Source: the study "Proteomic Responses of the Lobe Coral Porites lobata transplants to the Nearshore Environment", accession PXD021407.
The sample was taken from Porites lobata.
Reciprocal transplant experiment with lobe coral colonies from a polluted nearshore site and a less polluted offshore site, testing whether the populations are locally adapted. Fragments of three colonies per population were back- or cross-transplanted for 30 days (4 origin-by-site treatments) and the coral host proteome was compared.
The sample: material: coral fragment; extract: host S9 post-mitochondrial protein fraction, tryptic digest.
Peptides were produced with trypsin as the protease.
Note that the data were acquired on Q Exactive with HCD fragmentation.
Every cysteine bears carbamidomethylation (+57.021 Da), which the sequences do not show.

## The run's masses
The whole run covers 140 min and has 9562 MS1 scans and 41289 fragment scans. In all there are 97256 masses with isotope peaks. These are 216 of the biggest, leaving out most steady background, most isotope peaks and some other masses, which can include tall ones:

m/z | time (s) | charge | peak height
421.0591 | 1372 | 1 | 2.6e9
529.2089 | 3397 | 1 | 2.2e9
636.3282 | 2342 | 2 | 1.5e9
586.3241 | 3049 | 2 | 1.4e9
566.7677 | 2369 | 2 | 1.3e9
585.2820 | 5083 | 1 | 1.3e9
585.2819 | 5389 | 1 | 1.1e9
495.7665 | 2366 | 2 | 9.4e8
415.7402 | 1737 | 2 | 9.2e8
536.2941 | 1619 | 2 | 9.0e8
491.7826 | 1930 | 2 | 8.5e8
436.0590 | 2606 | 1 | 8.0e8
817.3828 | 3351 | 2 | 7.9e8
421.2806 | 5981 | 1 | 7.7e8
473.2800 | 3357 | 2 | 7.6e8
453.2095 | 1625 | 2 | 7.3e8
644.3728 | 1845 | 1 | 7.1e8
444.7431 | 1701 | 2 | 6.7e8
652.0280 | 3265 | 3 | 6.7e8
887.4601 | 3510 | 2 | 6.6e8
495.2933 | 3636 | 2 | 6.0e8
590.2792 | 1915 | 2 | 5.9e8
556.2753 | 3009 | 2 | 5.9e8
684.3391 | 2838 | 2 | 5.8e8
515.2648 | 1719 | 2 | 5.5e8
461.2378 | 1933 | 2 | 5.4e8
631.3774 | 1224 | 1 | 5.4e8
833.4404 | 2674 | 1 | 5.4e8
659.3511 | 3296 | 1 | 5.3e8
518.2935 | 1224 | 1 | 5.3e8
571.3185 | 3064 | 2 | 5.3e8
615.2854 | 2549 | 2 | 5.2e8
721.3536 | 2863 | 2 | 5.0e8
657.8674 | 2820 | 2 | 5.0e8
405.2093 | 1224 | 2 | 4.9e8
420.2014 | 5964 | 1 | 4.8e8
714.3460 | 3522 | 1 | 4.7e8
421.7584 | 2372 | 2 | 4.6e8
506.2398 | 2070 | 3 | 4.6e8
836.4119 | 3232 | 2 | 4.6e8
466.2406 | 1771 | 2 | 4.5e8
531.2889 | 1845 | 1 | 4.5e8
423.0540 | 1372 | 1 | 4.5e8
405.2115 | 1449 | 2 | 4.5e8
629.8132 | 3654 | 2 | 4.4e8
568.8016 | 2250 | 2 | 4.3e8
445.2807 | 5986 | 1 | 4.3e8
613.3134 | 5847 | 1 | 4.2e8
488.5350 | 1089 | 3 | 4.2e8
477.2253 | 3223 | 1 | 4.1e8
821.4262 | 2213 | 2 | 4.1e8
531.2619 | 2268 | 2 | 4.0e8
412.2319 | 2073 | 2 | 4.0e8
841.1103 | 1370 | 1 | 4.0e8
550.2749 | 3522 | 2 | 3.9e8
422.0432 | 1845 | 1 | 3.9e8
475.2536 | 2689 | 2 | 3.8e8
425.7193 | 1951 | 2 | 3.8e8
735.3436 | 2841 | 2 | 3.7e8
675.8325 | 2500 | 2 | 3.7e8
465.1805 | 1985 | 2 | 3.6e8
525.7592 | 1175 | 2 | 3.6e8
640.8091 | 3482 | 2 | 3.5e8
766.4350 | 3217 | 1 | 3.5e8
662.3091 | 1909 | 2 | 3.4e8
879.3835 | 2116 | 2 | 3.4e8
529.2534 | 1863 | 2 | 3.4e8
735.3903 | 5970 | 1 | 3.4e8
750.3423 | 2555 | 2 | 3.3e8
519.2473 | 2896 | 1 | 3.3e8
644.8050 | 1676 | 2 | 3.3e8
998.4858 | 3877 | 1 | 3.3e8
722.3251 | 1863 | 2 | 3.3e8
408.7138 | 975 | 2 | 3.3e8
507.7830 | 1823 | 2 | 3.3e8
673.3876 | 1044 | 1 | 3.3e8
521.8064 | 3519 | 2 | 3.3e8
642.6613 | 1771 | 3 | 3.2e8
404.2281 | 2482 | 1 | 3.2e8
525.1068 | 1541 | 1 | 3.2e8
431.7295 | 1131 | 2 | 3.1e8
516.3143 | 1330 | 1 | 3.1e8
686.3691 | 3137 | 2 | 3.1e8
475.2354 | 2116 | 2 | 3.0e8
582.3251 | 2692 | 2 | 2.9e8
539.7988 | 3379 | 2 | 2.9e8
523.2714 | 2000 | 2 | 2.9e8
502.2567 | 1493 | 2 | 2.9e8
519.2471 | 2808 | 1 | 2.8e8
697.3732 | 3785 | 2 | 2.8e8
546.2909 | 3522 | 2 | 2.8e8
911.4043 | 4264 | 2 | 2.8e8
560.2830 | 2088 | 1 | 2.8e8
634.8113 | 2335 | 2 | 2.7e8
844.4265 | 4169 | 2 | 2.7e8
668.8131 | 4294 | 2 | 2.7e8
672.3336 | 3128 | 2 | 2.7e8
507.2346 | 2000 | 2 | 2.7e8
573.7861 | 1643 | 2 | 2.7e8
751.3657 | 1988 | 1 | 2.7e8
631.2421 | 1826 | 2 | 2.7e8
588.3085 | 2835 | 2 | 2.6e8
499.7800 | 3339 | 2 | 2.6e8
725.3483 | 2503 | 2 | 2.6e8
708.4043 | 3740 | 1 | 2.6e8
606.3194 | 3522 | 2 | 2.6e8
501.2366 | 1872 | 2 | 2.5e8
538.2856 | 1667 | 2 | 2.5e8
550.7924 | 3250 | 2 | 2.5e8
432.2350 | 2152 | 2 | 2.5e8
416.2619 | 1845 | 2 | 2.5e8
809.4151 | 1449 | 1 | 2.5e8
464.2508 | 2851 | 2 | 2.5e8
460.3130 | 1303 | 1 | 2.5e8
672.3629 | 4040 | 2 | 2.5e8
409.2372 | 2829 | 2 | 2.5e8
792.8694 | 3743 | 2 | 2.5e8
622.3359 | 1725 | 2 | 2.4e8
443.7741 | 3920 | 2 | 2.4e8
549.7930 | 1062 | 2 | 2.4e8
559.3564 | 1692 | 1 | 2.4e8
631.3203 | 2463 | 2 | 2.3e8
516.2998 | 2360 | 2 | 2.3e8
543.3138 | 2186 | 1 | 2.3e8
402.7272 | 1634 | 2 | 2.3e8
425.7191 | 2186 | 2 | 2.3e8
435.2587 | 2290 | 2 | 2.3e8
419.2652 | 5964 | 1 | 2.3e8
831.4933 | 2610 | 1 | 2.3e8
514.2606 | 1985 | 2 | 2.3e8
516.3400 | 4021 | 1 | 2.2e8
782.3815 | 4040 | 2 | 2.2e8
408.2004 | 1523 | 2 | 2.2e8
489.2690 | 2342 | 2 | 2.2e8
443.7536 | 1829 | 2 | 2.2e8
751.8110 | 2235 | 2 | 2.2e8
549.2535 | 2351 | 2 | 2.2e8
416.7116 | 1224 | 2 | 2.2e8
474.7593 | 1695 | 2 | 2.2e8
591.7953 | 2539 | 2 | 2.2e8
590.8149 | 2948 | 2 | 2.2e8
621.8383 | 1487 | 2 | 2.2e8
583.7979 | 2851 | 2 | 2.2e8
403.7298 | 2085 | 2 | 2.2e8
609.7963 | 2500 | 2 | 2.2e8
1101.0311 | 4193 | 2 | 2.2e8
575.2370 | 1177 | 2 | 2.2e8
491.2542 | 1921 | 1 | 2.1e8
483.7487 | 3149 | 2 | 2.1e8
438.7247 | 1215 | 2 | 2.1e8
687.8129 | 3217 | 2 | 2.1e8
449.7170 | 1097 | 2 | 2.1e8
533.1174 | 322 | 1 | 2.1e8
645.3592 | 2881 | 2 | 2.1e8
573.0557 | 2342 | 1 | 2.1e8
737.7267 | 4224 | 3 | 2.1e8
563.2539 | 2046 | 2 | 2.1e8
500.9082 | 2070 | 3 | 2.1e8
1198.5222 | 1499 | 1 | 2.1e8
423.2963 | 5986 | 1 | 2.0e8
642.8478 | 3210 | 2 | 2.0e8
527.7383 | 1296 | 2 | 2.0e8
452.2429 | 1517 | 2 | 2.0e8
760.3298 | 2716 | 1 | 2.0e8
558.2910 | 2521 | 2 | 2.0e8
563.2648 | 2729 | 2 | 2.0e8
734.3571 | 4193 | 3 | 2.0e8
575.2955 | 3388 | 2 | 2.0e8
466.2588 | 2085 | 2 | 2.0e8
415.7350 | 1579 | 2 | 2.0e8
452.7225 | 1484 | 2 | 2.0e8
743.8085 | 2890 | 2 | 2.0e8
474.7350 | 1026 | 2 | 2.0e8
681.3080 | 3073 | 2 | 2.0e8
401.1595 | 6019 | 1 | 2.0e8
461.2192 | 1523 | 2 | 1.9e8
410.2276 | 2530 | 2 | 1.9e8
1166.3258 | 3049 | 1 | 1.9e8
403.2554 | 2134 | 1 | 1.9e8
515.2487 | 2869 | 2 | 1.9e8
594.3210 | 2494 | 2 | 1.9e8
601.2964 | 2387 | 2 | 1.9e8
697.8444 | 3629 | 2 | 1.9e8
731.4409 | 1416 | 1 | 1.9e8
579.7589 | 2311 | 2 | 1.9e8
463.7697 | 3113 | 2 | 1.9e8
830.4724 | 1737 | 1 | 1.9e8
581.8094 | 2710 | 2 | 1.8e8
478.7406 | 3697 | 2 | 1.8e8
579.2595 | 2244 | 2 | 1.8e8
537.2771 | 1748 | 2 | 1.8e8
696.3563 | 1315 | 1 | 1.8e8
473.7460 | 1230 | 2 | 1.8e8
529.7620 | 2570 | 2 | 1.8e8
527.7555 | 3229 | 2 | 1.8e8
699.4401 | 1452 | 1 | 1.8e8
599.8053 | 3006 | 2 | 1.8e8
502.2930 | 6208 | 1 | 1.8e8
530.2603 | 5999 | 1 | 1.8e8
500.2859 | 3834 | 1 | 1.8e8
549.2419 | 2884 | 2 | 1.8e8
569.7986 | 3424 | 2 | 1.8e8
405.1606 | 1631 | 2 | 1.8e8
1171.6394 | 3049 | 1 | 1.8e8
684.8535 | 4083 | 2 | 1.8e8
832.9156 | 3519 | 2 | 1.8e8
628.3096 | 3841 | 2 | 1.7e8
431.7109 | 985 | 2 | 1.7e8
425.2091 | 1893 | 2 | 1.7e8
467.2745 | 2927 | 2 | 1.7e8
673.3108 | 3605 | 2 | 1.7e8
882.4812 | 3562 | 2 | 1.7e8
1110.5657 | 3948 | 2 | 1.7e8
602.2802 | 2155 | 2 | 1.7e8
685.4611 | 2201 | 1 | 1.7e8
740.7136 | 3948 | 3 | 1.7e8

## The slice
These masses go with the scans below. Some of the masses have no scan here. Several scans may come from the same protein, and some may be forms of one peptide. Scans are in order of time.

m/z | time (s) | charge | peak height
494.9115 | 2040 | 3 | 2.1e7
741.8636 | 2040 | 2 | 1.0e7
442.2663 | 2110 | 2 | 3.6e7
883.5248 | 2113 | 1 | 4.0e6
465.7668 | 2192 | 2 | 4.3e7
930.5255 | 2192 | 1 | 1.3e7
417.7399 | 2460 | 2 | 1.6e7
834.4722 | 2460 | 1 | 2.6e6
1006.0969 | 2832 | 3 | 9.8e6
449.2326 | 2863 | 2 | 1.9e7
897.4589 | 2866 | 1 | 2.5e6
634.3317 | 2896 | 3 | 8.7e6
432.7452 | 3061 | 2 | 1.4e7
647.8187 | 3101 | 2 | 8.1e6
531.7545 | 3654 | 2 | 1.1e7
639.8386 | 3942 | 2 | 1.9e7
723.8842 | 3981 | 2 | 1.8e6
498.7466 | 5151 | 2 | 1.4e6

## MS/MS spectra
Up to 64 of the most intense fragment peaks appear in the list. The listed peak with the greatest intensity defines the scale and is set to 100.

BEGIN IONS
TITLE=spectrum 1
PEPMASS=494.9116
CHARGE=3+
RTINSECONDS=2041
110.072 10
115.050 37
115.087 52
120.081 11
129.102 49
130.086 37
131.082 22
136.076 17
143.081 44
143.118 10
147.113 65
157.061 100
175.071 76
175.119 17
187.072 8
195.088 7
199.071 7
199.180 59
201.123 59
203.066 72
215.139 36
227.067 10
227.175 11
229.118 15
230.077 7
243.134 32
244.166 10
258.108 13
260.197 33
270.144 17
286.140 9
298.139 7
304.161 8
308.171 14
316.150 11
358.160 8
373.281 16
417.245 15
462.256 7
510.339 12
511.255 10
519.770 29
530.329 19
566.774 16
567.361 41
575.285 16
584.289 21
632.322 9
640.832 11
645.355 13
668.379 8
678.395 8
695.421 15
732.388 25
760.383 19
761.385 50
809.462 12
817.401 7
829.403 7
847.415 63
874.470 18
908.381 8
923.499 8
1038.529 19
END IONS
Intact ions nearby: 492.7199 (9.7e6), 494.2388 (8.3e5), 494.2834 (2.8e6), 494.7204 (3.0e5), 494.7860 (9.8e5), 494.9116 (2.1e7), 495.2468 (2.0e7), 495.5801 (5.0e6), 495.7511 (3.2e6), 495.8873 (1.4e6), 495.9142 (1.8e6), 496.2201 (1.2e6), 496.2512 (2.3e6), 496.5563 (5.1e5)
Match: SDLEDNNQGHLLK
Match confidence: 0.99
Alternative assignments: n/a
Protein: UDP-N-acetylglucosamine diphosphorylase (PLOB_00012769, A0ABN8R438)
Assigned peaks:
- imm(H), 110.072
- y_1-H2O+, 129.102
- y_1-NH3+, 130.086
- y_1+, 147.113
- a_2+, 175.071
- b_2+, 203.066
- y_2+, 260.197
- b_3-H2O+, 298.139
- GHL internal, 308.171
- b_3+, 316.150
- DLE internal, 358.160
- y_3+, 373.281
- y_8++, 462.256
- y_4+, 510.339
- y_9-NH3++, 511.255
- y_9++, 519.770
- y_5+, 567.361
- y_10-H2O++, 575.285
- y_10++, 584.289
- y_11-NH3++, 632.322
- y_11++, 640.832
- y_6-NH3+, 678.395
- y_6+, 695.421
- y_7+, 809.462
- y_8+, 923.499
- y_9+, 1038.529
Likely also present: AADSDLIER (2+, m/z 495.25): b_2+ 143.081, y_1+ 175.119, b_3+ 258.108, y_2+ 304.161, y_3+ 417.245, y_4+ 530.329, y_5+ 645.355, y_6+ 732.388, y_7+ 847.415

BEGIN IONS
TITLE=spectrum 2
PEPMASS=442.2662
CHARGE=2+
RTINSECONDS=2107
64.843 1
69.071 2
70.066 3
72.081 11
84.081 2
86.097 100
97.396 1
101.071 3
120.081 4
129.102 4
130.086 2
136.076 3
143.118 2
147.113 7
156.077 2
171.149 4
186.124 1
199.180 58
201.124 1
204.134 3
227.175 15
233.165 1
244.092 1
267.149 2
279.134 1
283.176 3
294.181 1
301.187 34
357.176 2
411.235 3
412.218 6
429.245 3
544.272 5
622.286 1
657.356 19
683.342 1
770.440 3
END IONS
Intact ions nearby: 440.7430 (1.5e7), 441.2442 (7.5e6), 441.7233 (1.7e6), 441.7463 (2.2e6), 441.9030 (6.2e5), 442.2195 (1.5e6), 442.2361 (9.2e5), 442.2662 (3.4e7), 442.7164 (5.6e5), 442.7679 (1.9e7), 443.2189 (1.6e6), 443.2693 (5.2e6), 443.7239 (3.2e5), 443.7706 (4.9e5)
Match: IILDQPGK
Match confidence: 0.99
Alternative assignments: n/a
Protein: UDP-N-acetylglucosamine diphosphorylase (PLOB_00012769, A0ABN8R438)
Assigned peaks:
- imm(P), 70.066
- imm(K-NH3), 84.081
- imm(L/I), 86.097
- imm(Q), 101.071
- y_1-H2O+, 129.102
- y_1-NH3+, 130.086
- y_1+, 147.113
- y_2-H2O+, 186.124
- a_2+, 199.180
- y_2+, 204.134
- b_2+, 227.175
- DQ internal, 244.092
- y_3-H2O+, 283.176
- y_3+, 301.187
- LDQ internal, 357.176
- y_4-H2O+, 411.235
- y_4-NH3+, 412.218
- y_4+, 429.245
- y_5+, 544.272
- y_6+, 657.356
- y_7+, 770.440

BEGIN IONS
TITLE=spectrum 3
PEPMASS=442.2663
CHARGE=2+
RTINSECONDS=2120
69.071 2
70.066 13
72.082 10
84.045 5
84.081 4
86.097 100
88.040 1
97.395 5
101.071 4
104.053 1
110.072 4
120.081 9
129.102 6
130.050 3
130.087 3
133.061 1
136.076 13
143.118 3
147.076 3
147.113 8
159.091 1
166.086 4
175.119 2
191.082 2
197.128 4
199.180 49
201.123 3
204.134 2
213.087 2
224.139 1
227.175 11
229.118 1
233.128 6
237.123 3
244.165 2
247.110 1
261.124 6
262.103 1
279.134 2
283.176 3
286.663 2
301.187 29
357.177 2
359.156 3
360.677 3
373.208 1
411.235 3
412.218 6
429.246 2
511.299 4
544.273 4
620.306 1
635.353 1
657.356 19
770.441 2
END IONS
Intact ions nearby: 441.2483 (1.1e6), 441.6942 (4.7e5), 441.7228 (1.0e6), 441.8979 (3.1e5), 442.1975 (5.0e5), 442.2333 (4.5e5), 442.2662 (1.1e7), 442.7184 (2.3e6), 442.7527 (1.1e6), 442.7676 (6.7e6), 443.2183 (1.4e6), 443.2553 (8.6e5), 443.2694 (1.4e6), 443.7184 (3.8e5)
The same precursor as scan 2 and at about the same time. Shared peaks include that scan's b_2+, y_1+, y_2+, y_3+, y_4+, y_5+, y_6+ and y_7+.
Match: IILDQPGK
Match confidence: 0.99
Alternative assignments: n/a
Protein: UDP-N-acetylglucosamine diphosphorylase (PLOB_00012769, A0ABN8R438)
Assigned peaks:
- imm(P), 70.066
- imm(Q-NH3), 84.045
- imm(K-NH3), 84.081
- imm(L/I), 86.097
- imm(D), 88.040
- imm(Q), 101.071
- y_1-H2O+, 129.102
- y_1-NH3+, 130.087
- y_1+, 147.113
- a_2+, 199.180
- LD-CO internal, 201.123
- y_2+, 204.134
- b_2+, 227.175
- LD internal, 229.118
- y_3-H2O+, 283.176
- y_3+, 301.187
- LDQ internal, 357.177
- y_4-H2O+, 411.235
- y_4-NH3+, 412.218
- y_4+, 429.246
- y_5+, 544.273
- y_6+, 657.356
- y_7+, 770.441

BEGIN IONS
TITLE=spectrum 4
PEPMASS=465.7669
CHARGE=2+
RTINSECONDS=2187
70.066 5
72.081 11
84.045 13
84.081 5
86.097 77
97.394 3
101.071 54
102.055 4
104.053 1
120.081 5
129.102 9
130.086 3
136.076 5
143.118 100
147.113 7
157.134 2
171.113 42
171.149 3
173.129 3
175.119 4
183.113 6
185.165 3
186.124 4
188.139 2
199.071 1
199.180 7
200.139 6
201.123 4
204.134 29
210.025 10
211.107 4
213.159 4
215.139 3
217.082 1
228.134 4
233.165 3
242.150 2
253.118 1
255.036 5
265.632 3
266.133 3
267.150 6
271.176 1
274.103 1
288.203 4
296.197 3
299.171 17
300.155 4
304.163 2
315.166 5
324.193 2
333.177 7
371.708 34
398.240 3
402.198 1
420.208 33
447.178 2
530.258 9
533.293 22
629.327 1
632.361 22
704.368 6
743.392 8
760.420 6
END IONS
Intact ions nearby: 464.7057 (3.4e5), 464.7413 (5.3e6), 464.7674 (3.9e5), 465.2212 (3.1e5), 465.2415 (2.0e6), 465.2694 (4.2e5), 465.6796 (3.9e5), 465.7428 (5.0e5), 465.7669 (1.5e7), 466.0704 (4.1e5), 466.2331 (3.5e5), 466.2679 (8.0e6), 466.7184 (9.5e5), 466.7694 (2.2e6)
Match: GLQVISEGK
Match confidence: 0.99
Alternative assignments: n/a
Protein: UDP-N-acetylglucosamine diphosphorylase (PLOB_00012769, A0ABN8R438)
Assigned peaks:
- imm(V), 72.081
- imm(E-H2O), 84.045
- imm(K-NH3), 84.081
- imm(L/I), 86.097
- imm(Q), 101.071
- imm(E), 102.055
- y_1-H2O+, 129.102
- y_1-NH3+, 130.086
- a_2+, 143.118
- y_1+, 147.113
- b_2+, 171.113
- IS-CO internal, 173.129
- IS-H2O internal, 183.113
- VI-CO internal, 185.165
- y_2-H2O+, 186.124
- SE-H2O internal, 199.071
- QV-CO internal, 200.139
- IS internal, 201.123
- y_2+, 204.134
- VI internal, 213.159
- SE internal, 217.082
- QV internal, 228.134
- LQ internal, 242.150
- y_5++, 267.150
- a_3+, 271.176
- SEG internal, 274.103
- b_3+, 299.171
- y_3-H2O+, 315.166
- y_3+, 333.177
- y_7-H2O++, 371.708
- b_4+, 398.240
- y_4-H2O+, 402.198
- y_4+, 420.208
- y_5+, 533.293
- y_6+, 632.361
- y_7-NH3+, 743.392
- y_7+, 760.420

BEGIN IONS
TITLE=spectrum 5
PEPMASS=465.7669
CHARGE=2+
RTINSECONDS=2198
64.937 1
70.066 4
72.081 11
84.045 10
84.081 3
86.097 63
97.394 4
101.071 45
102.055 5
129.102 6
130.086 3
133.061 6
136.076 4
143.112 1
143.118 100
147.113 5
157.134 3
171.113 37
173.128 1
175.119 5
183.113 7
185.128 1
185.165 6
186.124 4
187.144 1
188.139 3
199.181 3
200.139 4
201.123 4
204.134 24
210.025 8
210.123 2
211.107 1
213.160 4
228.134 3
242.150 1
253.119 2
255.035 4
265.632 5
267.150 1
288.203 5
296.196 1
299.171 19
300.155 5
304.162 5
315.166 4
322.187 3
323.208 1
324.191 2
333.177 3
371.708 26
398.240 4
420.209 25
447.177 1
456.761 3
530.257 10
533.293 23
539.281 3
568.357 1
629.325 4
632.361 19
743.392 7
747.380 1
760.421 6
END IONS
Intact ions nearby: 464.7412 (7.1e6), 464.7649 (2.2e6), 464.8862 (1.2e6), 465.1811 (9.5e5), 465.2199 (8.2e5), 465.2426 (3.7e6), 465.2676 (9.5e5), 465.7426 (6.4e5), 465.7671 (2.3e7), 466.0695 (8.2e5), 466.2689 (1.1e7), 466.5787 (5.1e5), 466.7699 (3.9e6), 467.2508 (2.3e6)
The same precursor as scan 4 and at about the same time. The peaks in common include that scan's y_1+, y_2+, y_3+, y_4+, y_5+, y_5++, y_6+ and y_7+.
Match: GLQVISEGK
Match confidence: 0.99
Alternative assignments: n/a
Protein: UDP-N-acetylglucosamine diphosphorylase (PLOB_00012769, A0ABN8R438)
Assigned peaks:
- imm(V), 72.081
- imm(E-H2O), 84.045
- imm(K-NH3), 84.081
- imm(L/I), 86.097
- imm(Q), 101.071
- imm(E), 102.055
- y_1-H2O+, 129.102
- y_1-NH3+, 130.086
- a_2+, 143.118
- y_1+, 147.113
- b_2+, 171.113
- IS-CO internal, 173.128
- IS-H2O internal, 183.113
- VI-CO internal, 185.165
- y_2-H2O+, 186.124
- QV-CO internal, 200.139
- IS internal, 201.123
- y_2+, 204.134
- VI internal, 213.160
- QV internal, 228.134
- LQ internal, 242.150
- y_5++, 267.150
- b_3+, 299.171
- y_3-H2O+, 315.166
- y_3+, 333.177
- y_7-H2O++, 371.708
- b_4+, 398.240
- y_4+, 420.209
- parent-H2O++, 456.761
- y_5+, 533.293
- y_6+, 632.361
- y_7-NH3+, 743.392
- y_7+, 760.421

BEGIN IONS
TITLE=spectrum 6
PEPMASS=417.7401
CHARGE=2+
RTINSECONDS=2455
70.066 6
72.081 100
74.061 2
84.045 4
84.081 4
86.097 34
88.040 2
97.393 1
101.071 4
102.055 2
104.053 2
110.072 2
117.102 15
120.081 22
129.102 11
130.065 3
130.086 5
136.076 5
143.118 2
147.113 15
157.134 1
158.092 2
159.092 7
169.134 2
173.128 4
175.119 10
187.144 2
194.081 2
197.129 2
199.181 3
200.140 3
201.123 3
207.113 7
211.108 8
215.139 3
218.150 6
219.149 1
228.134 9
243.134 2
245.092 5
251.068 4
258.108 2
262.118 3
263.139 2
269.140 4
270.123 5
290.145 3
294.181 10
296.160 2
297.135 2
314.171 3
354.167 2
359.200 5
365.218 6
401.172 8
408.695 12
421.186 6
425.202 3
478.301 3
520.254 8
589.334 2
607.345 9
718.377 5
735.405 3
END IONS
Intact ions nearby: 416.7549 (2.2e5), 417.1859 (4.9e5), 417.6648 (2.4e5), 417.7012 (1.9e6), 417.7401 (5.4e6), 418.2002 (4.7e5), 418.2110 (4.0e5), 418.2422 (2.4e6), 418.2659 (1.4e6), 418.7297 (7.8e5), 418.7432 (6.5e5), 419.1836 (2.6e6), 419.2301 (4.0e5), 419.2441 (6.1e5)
Match: VQELAFK
Match confidence: 0.95
Alternative assignments: n/a
Protein: UDP-N-acetylglucosamine diphosphorylase (PLOB_00012769, A0ABN8R438)
Assigned peaks:
- imm(V), 72.081
- imm(E-H2O), 84.045
- imm(K-NH3), 84.081
- imm(L/I), 86.097
- imm(Q), 101.071
- imm(E), 102.055
- imm(F), 120.081
- y_1-H2O+, 129.102
- y_1-NH3+, 130.086
- y_1+, 147.113
- a_2+, 200.140
- b_2-NH3+, 211.108
- EL-CO internal, 215.139
- b_2+, 228.134
- EL internal, 243.134
- QE internal, 258.108
- y_2+, 294.181
- ELA-H2O internal, 296.160
- ELA internal, 314.171
- y_6-H2O++, 359.200
- y_3+, 365.218
- y_4+, 478.301
- y_5-H2O+, 589.334
- y_5+, 607.345
- y_6-NH3+, 718.377
- y_6+, 735.405

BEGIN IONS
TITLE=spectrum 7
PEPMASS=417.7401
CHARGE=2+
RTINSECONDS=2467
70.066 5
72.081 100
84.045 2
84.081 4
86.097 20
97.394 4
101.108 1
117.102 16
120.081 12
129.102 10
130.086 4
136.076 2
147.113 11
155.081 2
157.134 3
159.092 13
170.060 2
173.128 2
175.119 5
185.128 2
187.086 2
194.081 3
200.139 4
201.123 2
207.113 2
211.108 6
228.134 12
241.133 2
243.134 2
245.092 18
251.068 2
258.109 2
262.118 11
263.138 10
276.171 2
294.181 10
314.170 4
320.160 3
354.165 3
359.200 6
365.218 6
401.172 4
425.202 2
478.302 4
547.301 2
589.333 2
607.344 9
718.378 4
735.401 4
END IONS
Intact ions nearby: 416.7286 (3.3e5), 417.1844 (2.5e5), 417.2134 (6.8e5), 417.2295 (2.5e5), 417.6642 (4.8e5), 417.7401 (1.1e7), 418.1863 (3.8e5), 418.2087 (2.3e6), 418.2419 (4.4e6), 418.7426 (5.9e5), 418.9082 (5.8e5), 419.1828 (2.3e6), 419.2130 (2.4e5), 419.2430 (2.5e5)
The same precursor as scan 6 and at about the same time. The peaks in common include that scan's b_2+, y_1+, y_2+, y_3+, y_4+, y_5+ and y_6+.
Match: VQELAFK
Match confidence: 0.98
Alternative assignments: n/a
Protein: UDP-N-acetylglucosamine diphosphorylase (PLOB_00012769, A0ABN8R438)
Assigned peaks:
- imm(V), 72.081
- imm(E-H2O), 84.045
- imm(K-NH3), 84.081
- imm(L/I), 86.097
- imm(K), 101.108
- imm(F), 120.081
- y_1-H2O+, 129.102
- y_1-NH3+, 130.086
- y_1+, 147.113
- LA-CO internal, 157.134
- LA internal, 185.128
- a_2+, 200.139
- b_2-NH3+, 211.108
- b_2+, 228.134
- EL internal, 243.134
- QE internal, 258.109
- y_2-H2O+, 276.171
- y_2+, 294.181
- ELA internal, 314.170
- y_6-H2O++, 359.200
- y_3+, 365.218
- y_4+, 478.302
- y_5-H2O+, 589.333
- y_5+, 607.344
- y_6-NH3+, 718.378
- y_6+, 735.401

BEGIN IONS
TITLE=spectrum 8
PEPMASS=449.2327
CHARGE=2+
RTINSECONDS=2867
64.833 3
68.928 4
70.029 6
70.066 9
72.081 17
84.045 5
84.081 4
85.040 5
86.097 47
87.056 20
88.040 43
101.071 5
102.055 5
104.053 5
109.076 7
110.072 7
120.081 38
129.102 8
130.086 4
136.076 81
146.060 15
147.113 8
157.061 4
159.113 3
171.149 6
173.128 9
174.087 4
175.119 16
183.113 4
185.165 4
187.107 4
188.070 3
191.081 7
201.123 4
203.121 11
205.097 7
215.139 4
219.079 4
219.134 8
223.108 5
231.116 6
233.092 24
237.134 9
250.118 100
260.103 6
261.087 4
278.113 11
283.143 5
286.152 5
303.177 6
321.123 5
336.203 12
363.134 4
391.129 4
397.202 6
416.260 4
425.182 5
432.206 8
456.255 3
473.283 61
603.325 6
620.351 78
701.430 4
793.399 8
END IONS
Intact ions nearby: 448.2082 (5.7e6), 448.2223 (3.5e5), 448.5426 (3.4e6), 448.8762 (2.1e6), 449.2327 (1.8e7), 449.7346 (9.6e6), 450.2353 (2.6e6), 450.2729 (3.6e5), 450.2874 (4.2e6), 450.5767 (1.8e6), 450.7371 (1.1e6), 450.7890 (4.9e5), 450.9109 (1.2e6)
Match: NYFGLQR
Match confidence: 0.99
Alternative assignments: n/a
Protein: UDP-N-acetylglucosamine diphosphorylase (PLOB_00012769, A0ABN8R438)
Assigned peaks:
- imm(Q-NH3), 84.045
- imm(L/I), 86.097
- a_1+, 87.056
- imm(Q), 101.071
- imm(F), 120.081
- imm(Y), 136.076
- y_1+, 175.119
- FG internal, 205.097
- a_2+, 250.118
- b_2-H2O+, 260.103
- b_2-NH3+, 261.087
- b_2+, 278.113
- y_2-NH3+, 286.152
- y_2+, 303.177
- y_3+, 416.260
- b_3+, 425.182
- y_4-NH3+, 456.255
- y_4+, 473.283
- y_5-NH3+, 603.325
- y_5+, 620.351

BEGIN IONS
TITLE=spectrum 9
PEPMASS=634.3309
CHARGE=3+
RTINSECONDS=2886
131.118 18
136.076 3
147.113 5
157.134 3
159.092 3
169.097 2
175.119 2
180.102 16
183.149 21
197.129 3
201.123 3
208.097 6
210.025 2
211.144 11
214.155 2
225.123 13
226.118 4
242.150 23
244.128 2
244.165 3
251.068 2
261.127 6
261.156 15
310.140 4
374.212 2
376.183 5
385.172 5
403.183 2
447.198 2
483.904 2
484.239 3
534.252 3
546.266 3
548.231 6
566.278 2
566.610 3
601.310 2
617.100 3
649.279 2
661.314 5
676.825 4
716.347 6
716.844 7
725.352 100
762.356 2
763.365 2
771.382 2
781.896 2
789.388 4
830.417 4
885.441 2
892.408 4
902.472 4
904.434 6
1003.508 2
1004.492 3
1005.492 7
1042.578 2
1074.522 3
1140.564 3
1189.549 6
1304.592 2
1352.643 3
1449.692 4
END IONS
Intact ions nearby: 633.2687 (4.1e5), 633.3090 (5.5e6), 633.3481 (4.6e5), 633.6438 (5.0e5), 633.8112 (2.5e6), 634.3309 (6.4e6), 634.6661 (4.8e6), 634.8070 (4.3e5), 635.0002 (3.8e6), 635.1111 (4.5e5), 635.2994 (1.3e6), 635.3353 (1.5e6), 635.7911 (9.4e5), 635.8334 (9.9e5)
Match: LQPIPPDHVGSVIGDDNK
Match confidence: 0.99
Alternative assignments: n/a
Protein: UDP-N-acetylglucosamine diphosphorylase (PLOB_00012769, A0ABN8R438)
Assigned peaks:
- y_1+, 147.113
- PI-CO internal, 183.149
- PI internal, 211.144
- a_2+, 214.155
- b_2-NH3+, 225.123
- QP internal, 226.118
- b_2+, 242.150
- y_2-NH3+, 244.128
- y_2+, 261.156
- PPD internal, 310.140
- y_3+, 376.183
- PPDH internal, 447.198
- PPDHV internal, 546.266
- y_5+, 548.231
- y_6+, 661.314
- y_13++, 676.825
- y_14-H2O++, 716.347
- y_14-NH3++, 716.844
- y_14++, 725.352
- y_15++, 781.896
- y_16++, 830.417
- y_17-H2O++, 885.441
- y_9+, 904.434
- y_10+, 1003.508
- y_11+, 1140.564
- y_13+, 1352.643
- y_14+, 1449.692

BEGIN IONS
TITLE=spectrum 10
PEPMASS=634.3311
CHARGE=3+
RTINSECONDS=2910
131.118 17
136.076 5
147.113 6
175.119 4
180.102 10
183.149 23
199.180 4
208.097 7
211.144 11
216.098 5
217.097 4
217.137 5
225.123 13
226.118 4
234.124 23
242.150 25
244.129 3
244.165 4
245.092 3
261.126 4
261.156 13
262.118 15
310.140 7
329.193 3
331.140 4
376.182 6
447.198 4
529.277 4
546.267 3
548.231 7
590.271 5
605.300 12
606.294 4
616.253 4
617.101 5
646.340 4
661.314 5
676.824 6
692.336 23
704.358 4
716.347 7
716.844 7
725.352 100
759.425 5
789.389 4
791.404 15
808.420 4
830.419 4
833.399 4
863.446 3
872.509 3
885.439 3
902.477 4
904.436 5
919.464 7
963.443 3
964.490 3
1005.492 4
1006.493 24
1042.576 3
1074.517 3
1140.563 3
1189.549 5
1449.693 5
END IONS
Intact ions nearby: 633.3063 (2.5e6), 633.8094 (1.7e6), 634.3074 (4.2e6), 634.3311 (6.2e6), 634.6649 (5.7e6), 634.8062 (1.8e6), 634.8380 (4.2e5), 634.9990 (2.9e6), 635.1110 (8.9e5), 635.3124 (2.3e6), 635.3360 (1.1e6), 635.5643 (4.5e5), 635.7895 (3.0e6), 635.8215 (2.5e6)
The same precursor as scan 9 and at about the same time. Recurring here: that scan's y_5+, y_6+, y_9+, y_11+, y_13++, y_14+, y_14++ and y_16++.
Match: LQPIPPDHVGSVIGDDNK
Match confidence: 0.99
Alternative assignments: n/a
Protein: UDP-N-acetylglucosamine diphosphorylase (PLOB_00012769, A0ABN8R438)
Assigned peaks:
- y_1+, 147.113
- PI-CO internal, 183.149
- PI internal, 211.144
- b_2-NH3+, 225.123
- QP internal, 226.118
- b_2+, 242.150
- y_2-NH3+, 244.129
- y_2+, 261.156
- PPD internal, 310.140
- y_3+, 376.182
- PPDH internal, 447.198
- PPDHV internal, 546.267
- y_5+, 548.231
- y_6+, 661.314
- y_13++, 676.824
- y_14-H2O++, 716.347
- y_14-NH3++, 716.844
- y_14++, 725.352
- y_16++, 830.419
- y_17-H2O++, 885.439
- y_9+, 904.436
- y_11+, 1140.563
- y_14+, 1449.693

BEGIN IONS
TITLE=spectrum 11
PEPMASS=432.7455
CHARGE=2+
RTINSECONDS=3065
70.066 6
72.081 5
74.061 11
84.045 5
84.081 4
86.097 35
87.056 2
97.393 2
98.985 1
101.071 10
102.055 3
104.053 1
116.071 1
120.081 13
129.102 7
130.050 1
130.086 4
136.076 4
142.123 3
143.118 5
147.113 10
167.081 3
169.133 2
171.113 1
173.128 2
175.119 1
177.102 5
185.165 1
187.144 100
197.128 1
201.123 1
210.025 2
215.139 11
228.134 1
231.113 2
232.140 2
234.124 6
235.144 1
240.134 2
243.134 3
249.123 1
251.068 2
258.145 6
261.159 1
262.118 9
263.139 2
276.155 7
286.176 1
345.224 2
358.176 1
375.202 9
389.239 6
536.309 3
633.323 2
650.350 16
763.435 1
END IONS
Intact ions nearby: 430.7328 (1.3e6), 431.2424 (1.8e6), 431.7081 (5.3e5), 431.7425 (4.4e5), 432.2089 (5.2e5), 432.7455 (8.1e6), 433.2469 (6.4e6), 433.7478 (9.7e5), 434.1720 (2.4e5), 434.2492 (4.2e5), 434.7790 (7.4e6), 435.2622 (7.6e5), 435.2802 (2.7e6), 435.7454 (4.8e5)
Match: TINFLEK
Match confidence: 0.99
Alternative assignments: n/a
Protein: UDP-N-acetylglucosamine diphosphorylase (PLOB_00012769, A0ABN8R438)
Assigned peaks:
- a_1+, 74.061
- imm(E-H2O), 84.045
- imm(K-NH3), 84.081
- imm(L/I), 86.097
- imm(N), 87.056
- imm(E), 102.055
- imm(F), 120.081
- y_1-H2O+, 129.102
- y_1-NH3+, 130.086
- y_1+, 147.113
- a_2+, 187.144
- b_2-H2O+, 197.128
- b_2+, 215.139
- IN internal, 228.134
- NF-CO internal, 234.124
- LE internal, 243.134
- y_2-H2O+, 258.145
- FL internal, 261.159
- NF internal, 262.118
- y_2+, 276.155
- INF internal, 375.202
- y_3+, 389.239
- y_4+, 536.309
- y_5-NH3+, 633.323
- y_5+, 650.350
- y_6+, 763.435

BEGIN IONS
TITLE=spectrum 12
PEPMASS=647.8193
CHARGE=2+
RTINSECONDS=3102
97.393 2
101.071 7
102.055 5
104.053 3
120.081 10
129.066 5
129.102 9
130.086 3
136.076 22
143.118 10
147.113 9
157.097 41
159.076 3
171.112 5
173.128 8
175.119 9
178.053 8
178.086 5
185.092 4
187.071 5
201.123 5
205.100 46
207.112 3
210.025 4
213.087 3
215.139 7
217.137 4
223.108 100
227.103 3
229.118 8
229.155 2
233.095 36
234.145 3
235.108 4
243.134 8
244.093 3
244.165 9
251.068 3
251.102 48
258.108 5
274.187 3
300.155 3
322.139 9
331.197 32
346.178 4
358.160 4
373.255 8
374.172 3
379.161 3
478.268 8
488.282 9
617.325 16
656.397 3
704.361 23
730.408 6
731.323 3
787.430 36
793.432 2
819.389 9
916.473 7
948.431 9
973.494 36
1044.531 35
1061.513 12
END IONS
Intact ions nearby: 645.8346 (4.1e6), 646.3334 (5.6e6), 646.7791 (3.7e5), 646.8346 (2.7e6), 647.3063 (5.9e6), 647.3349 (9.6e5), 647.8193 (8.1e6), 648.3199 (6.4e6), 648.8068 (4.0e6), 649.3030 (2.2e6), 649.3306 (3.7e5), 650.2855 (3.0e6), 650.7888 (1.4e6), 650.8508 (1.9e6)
Match: SYAGEGLEDVVR
Match confidence: 0.99
Alternative assignments: n/a
Protein: UDP-N-acetylglucosamine diphosphorylase (PLOB_00012769, A0ABN8R438)
Assigned peaks:
- AG-CO internal, 101.071
- imm(E), 102.055
- AG internal, 129.066
- imm(Y), 136.076
- GL-CO internal, 143.118
- GE-CO internal, 159.076
- GL internal, 171.112
- y_1+, 175.119
- GE internal, 187.071
- YA-CO internal, 207.112
- LE-CO internal, 215.139
- a_2+, 223.108
- YA internal, 235.108
- LE internal, 243.134
- GEG internal, 244.093
- b_2+, 251.102
- AGE internal, 258.108
- y_2+, 274.187
- EGL internal, 300.155
- b_3+, 322.139
- LED internal, 358.160
- y_3+, 373.255
- b_4+, 379.161
- y_4+, 488.282
- y_5+, 617.325
- y_6+, 730.408
- y_7+, 787.430
- y_8+, 916.473
- y_9+, 973.494
- y_10+, 1044.531

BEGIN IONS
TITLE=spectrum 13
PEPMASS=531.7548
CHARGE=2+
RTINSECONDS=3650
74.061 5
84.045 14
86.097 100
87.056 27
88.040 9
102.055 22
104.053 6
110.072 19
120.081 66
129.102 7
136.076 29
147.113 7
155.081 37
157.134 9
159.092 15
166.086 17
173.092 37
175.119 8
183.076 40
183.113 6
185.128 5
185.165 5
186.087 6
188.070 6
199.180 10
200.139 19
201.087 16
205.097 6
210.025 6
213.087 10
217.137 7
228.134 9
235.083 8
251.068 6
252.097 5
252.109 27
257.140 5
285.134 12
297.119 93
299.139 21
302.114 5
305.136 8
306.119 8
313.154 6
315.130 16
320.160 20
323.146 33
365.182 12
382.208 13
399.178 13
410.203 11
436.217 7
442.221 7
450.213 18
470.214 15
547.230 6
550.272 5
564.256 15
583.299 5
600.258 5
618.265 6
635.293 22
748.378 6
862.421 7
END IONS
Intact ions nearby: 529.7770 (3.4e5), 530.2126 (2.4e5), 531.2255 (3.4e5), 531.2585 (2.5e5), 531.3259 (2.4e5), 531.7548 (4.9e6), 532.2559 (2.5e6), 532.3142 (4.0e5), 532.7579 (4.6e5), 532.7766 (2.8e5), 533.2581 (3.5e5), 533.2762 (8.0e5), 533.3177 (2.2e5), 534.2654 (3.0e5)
Match: EANLANHFF
Match confidence: 0.99
Alternative assignments: n/a
Protein: UDP-N-acetylglucosamine diphosphorylase (PLOB_00012769, A0ABN8R438)
Assigned peaks:
- imm(E-H2O), 84.045
- imm(L/I), 86.097
- imm(N), 87.056
- a_1+, 102.055
- imm(H), 110.072
- imm(F), 120.081
- LA-CO internal, 157.134
- y_1+, 166.086
- a_2+, 173.092
- b_2-H2O+, 183.076
- LA internal, 185.128
- AN internal, 186.087
- NL-CO internal, 200.139
- b_2+, 201.087
- NL internal, 228.134
- NH internal, 252.109
- HF-CO internal, 257.140
- HF internal, 285.134
- b_3-H2O+, 297.119
- y_2+, 313.154
- b_3+, 315.130
- ANH internal, 323.146
- NHF internal, 399.178
- b_4-H2O+, 410.203
- y_3+, 450.213
- ANHF internal, 470.214
- y_4-NH3+, 547.230
- y_4+, 564.256
- y_5-NH3+, 618.265
- y_5+, 635.293
- y_6+, 748.378
- y_7+, 862.421

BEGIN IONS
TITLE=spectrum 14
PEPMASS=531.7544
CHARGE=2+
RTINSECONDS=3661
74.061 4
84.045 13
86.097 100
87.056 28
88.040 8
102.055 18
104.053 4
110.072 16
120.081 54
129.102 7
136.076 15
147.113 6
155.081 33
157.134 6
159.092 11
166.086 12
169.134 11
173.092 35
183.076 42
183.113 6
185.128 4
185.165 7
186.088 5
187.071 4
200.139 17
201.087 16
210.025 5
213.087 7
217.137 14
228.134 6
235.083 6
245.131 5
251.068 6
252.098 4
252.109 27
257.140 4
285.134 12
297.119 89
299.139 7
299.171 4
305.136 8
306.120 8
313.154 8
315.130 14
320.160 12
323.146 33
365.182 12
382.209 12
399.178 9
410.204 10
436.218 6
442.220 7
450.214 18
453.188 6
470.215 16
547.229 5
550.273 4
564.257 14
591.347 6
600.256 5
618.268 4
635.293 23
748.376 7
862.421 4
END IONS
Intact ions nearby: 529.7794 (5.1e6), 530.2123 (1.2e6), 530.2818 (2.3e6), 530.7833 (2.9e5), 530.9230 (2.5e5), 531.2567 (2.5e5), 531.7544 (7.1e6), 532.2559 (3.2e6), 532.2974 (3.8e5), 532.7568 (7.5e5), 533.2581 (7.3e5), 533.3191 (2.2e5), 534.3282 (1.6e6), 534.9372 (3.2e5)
The same precursor as scan 13 and at about the same time. The peaks in common include that scan's b_3+, y_1+, y_2+, y_3+, y_4+, y_5+, y_6+ and y_7+.
Match: EANLANHFF
Match confidence: 0.99
Alternative assignments: n/a
Protein: UDP-N-acetylglucosamine diphosphorylase (PLOB_00012769, A0ABN8R438)
Assigned peaks:
- imm(E-H2O), 84.045
- imm(L/I), 86.097
- imm(N), 87.056
- a_1+, 102.055
- imm(H), 110.072
- imm(F), 120.081
- LA-CO internal, 157.134
- y_1+, 166.086
- a_2+, 173.092
- b_2-H2O+, 183.076
- LA internal, 185.128
- AN internal, 186.088
- NL-CO internal, 200.139
- b_2+, 201.087
- NL internal, 228.134
- NH internal, 252.109
- HF-CO internal, 257.140
- HF internal, 285.134
- b_3-H2O+, 297.119
- ANL internal, 299.171
- y_2+, 313.154
- b_3+, 315.130
- ANH internal, 323.146
- NHF internal, 399.178
- b_4-H2O+, 410.204
- y_3+, 450.214
- ANHF internal, 470.215
- y_4-NH3+, 547.229
- y_4+, 564.257
- y_5-NH3+, 618.268
- y_5+, 635.293
- y_6+, 748.376
- y_7+, 862.421

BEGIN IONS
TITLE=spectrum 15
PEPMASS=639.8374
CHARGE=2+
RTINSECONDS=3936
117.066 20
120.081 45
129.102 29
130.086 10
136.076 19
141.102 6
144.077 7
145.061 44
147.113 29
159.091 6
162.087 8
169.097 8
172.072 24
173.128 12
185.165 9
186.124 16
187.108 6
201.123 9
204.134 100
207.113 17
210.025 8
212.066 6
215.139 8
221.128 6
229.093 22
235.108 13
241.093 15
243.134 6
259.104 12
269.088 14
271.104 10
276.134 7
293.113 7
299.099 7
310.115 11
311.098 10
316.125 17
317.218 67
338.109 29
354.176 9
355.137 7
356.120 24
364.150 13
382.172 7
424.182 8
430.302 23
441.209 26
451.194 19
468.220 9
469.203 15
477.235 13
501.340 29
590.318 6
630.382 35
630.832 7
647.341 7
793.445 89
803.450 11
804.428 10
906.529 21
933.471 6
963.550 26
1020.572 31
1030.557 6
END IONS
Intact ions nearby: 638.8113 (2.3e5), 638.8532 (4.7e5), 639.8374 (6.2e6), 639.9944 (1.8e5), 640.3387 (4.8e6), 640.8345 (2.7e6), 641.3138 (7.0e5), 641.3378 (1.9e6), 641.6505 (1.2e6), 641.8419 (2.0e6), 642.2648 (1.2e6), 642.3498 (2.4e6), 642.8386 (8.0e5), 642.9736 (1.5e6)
Match: SGNGGLYEALLGK
Match confidence: 0.99
Alternative assignments: n/a
Protein: UDP-N-acetylglucosamine diphosphorylase (PLOB_00012769, A0ABN8R438)
Assigned peaks:
- a_2+, 117.066
- y_1-H2O+, 129.102
- y_1-NH3+, 130.086
- imm(Y), 136.076
- GN-CO internal, 144.077
- b_2+, 145.061
- y_1+, 147.113
- GN internal, 172.072
- y_2-H2O+, 186.124
- y_2-NH3+, 187.108
- y_2+, 204.134
- GNG internal, 229.093
- b_3-H2O+, 241.093
- b_3+, 259.104
- YE internal, 293.113
- b_4-NH3+, 299.099
- b_4+, 316.125
- y_3+, 317.218
- b_5-H2O+, 355.137
- b_5-NH3+, 356.120
- YEA internal, 364.150
- y_4+, 430.302
- b_6-H2O+, 468.220
- b_6-NH3+, 469.203
- LYEA internal, 477.235
- y_5+, 501.340
- y_6+, 630.382
- parent-H2O++, 630.832
- y_7+, 793.445
- y_8+, 906.529
- y_9+, 963.550
- y_10+, 1020.572

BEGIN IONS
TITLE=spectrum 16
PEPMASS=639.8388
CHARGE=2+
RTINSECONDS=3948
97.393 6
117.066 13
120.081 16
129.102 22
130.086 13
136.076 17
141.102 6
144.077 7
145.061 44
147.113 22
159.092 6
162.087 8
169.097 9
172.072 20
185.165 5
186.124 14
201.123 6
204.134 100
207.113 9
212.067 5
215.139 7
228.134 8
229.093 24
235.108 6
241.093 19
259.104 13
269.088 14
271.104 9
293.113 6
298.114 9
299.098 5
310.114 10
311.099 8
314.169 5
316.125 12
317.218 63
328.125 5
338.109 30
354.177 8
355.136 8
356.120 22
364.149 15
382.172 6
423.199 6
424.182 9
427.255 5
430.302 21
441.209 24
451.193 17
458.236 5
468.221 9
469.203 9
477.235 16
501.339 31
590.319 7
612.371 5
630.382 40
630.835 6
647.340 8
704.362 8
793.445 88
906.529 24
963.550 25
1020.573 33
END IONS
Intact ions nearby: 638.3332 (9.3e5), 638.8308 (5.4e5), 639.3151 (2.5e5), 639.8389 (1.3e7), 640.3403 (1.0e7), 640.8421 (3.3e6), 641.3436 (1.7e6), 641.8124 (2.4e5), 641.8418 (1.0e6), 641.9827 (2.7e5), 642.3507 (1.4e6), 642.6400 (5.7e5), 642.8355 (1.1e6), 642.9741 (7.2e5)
Same precursor as scan 15 and at about the same time. Recurring here: scan 15's y_3+, y_4+, y_5+, y_6+, y_7+, y_8+, y_9+ and y_10+.
Match: SGNGGLYEALLGK
Match confidence: 0.99
Alternative assignments: n/a
Protein: UDP-N-acetylglucosamine diphosphorylase (PLOB_00012769, A0ABN8R438)
Assigned peaks:
- a_2+, 117.066
- y_1-H2O+, 129.102
- y_1-NH3+, 130.086
- imm(Y), 136.076
- GN-CO internal, 144.077
- b_2+, 145.061
- y_1+, 147.113
- GN internal, 172.072
- y_2-H2O+, 186.124
- y_2+, 204.134
- GGL internal, 228.134
- GNG internal, 229.093
- b_3-H2O+, 241.093
- b_3+, 259.104
- YE internal, 293.113
- b_4-H2O+, 298.114
- b_4-NH3+, 299.098
- EAL internal, 314.169
- b_4+, 316.125
- y_3+, 317.218
- b_5-H2O+, 355.136
- b_5-NH3+, 356.120
- YEA internal, 364.149
- EALL internal, 427.255
- y_4+, 430.302
- b_6-H2O+, 468.221
- b_6-NH3+, 469.203
- LYEA internal, 477.235
- y_5+, 501.339
- y_6-H2O+, 612.371
- y_6+, 630.382
- parent-H2O++, 630.835
- y_7+, 793.445
- y_8+, 906.529
- y_9+, 963.550
- y_10+, 1020.573

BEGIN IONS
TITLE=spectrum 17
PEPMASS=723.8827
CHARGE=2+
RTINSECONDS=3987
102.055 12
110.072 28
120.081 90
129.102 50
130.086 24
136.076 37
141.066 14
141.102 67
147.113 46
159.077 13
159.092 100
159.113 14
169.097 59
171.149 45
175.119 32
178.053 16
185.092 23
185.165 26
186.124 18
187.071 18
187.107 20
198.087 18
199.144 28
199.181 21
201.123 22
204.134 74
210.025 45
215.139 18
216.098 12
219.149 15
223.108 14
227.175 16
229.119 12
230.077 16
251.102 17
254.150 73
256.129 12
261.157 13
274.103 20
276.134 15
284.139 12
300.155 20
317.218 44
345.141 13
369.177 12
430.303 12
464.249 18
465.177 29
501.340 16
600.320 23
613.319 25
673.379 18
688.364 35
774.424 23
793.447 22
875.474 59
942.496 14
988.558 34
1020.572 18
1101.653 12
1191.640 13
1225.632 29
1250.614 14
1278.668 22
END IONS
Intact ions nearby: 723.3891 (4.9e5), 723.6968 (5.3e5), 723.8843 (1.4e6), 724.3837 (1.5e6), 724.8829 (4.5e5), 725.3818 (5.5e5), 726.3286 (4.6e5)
Against scan 16, this peptide measures about 168.09 Da heavier. Recurring here: that scan's y_1+, y_2+, y_3+, y_4+, y_5+, y_7+ and y_10+.
Match: APSGNGGLYEALLGK
Match confidence: 0.99
Alternative assignments: n/a
Protein: UDP-N-acetylglucosamine diphosphorylase (PLOB_00012769, A0ABN8R438)
Assigned peaks:
- imm(E), 102.055
- y_1-H2O+, 129.102
- y_1-NH3+, 130.086
- imm(Y), 136.076
- a_2+, 141.102
- y_1+, 147.113
- b_2+, 169.097
- y_2-H2O+, 186.124
- y_2-NH3+, 187.107
- y_2+, 204.134
- b_3+, 256.129
- y_3+, 317.218
- y_4+, 430.303
- y_5+, 501.340
- y_14++, 688.364
- y_7+, 793.447
- y_10+, 1020.572
- y_12+, 1191.640
- y_13+, 1278.668

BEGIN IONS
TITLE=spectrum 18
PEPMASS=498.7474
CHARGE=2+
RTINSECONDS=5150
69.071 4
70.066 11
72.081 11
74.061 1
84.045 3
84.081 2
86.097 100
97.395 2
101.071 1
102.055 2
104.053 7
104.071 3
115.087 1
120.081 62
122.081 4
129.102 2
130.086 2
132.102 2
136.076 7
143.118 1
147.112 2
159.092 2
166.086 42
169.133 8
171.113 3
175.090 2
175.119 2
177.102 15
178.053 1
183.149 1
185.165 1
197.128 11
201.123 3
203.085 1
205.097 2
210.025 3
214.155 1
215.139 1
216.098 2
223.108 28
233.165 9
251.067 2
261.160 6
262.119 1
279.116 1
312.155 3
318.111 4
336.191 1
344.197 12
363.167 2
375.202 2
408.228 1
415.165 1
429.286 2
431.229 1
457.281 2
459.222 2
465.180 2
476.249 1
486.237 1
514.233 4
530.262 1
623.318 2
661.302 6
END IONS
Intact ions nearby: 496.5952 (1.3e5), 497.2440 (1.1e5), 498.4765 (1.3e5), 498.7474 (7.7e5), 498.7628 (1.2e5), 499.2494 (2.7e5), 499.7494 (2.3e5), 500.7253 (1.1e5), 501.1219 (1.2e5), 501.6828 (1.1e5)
Match: MADPVFIGF
Match confidence: 0.99
Alternative assignments: n/a
Protein: UDP-N-acetylglucosamine diphosphorylase (PLOB_00012769, A0ABN8R438)
Assigned peaks:
- imm(P), 70.066
- imm(V), 72.081
- imm(L/I), 86.097
- imm(M), 104.053
- imm(F), 120.081
- IG-CO internal, 143.118
- y_1+, 166.086
- PV-CO internal, 169.133
- IG internal, 171.113
- a_2+, 175.090
- PV internal, 197.128
- b_2+, 203.085
- y_2-H2O+, 205.097
- y_2+, 223.108
- FI-CO internal, 233.165
- FI internal, 261.160
- DPV internal, 312.155
- b_3+, 318.111
- y_3+, 336.191
- PVF internal, 344.197
- b_4+, 415.165
- PVFI internal, 457.281
- DPVF internal, 459.222
- a_5+, 486.237
- b_5+, 514.233
- b_6+, 661.302

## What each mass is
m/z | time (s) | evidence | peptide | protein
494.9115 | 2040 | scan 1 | SDLEDNNQGHLLK | UDP-N-acetylglucosamine diphosphorylase (A0ABN8R438)
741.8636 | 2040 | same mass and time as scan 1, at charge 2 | SDLEDNNQGHLLK | UDP-N-acetylglucosamine diphosphorylase (A0ABN8R438)
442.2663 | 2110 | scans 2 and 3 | IILDQPGK | UDP-N-acetylglucosamine diphosphorylase (A0ABN8R438)
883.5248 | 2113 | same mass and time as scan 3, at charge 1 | IILDQPGK | UDP-N-acetylglucosamine diphosphorylase (A0ABN8R438)
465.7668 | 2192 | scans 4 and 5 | GLQVISEGK | UDP-N-acetylglucosamine diphosphorylase (A0ABN8R438)
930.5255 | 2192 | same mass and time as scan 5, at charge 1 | GLQVISEGK | UDP-N-acetylglucosamine diphosphorylase (A0ABN8R438)
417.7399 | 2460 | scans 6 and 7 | VQELAFK | UDP-N-acetylglucosamine diphosphorylase (A0ABN8R438)
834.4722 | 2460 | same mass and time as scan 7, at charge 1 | VQELAFK | UDP-N-acetylglucosamine diphosphorylase (A0ABN8R438)
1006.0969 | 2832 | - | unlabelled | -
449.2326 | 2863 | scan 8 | NYFGLQR | UDP-N-acetylglucosamine diphosphorylase (A0ABN8R438)
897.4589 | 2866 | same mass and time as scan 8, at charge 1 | NYFGLQR | UDP-N-acetylglucosamine diphosphorylase (A0ABN8R438)
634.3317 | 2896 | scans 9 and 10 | LQPIPPDHVGSVIGDDNK | UDP-N-acetylglucosamine diphosphorylase (A0ABN8R438)
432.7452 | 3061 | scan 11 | TINFLEK | UDP-N-acetylglucosamine diphosphorylase (A0ABN8R438)
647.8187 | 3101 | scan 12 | SYAGEGLEDVVR | UDP-N-acetylglucosamine diphosphorylase (A0ABN8R438)
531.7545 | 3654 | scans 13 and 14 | EANLANHFF | UDP-N-acetylglucosamine diphosphorylase (A0ABN8R438)
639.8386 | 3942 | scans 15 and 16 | SGNGGLYEALLGK | UDP-N-acetylglucosamine diphosphorylase (A0ABN8R438)
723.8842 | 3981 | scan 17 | APSGNGGLYEALLGK | UDP-N-acetylglucosamine diphosphorylase (A0ABN8R438)
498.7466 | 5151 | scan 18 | MADPVFIGF | UDP-N-acetylglucosamine diphosphorylase (A0ABN8R438)

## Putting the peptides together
- Scans 1, 2, 3, 4, 5, 6, 7, 8, 9, 10, 11, 12, 13, 14, 15, 16, 17 and 18: 12 peptides of UDP-N-acetylglucosamine diphosphorylase (PLOB_00012769, A0ABN8R438). These scans cover residues 8-20, 68-85, 95-103, 147-153, 183-189, 209-216, 220-234, 260-268, 326-341 and 459-470 of its 997 residues.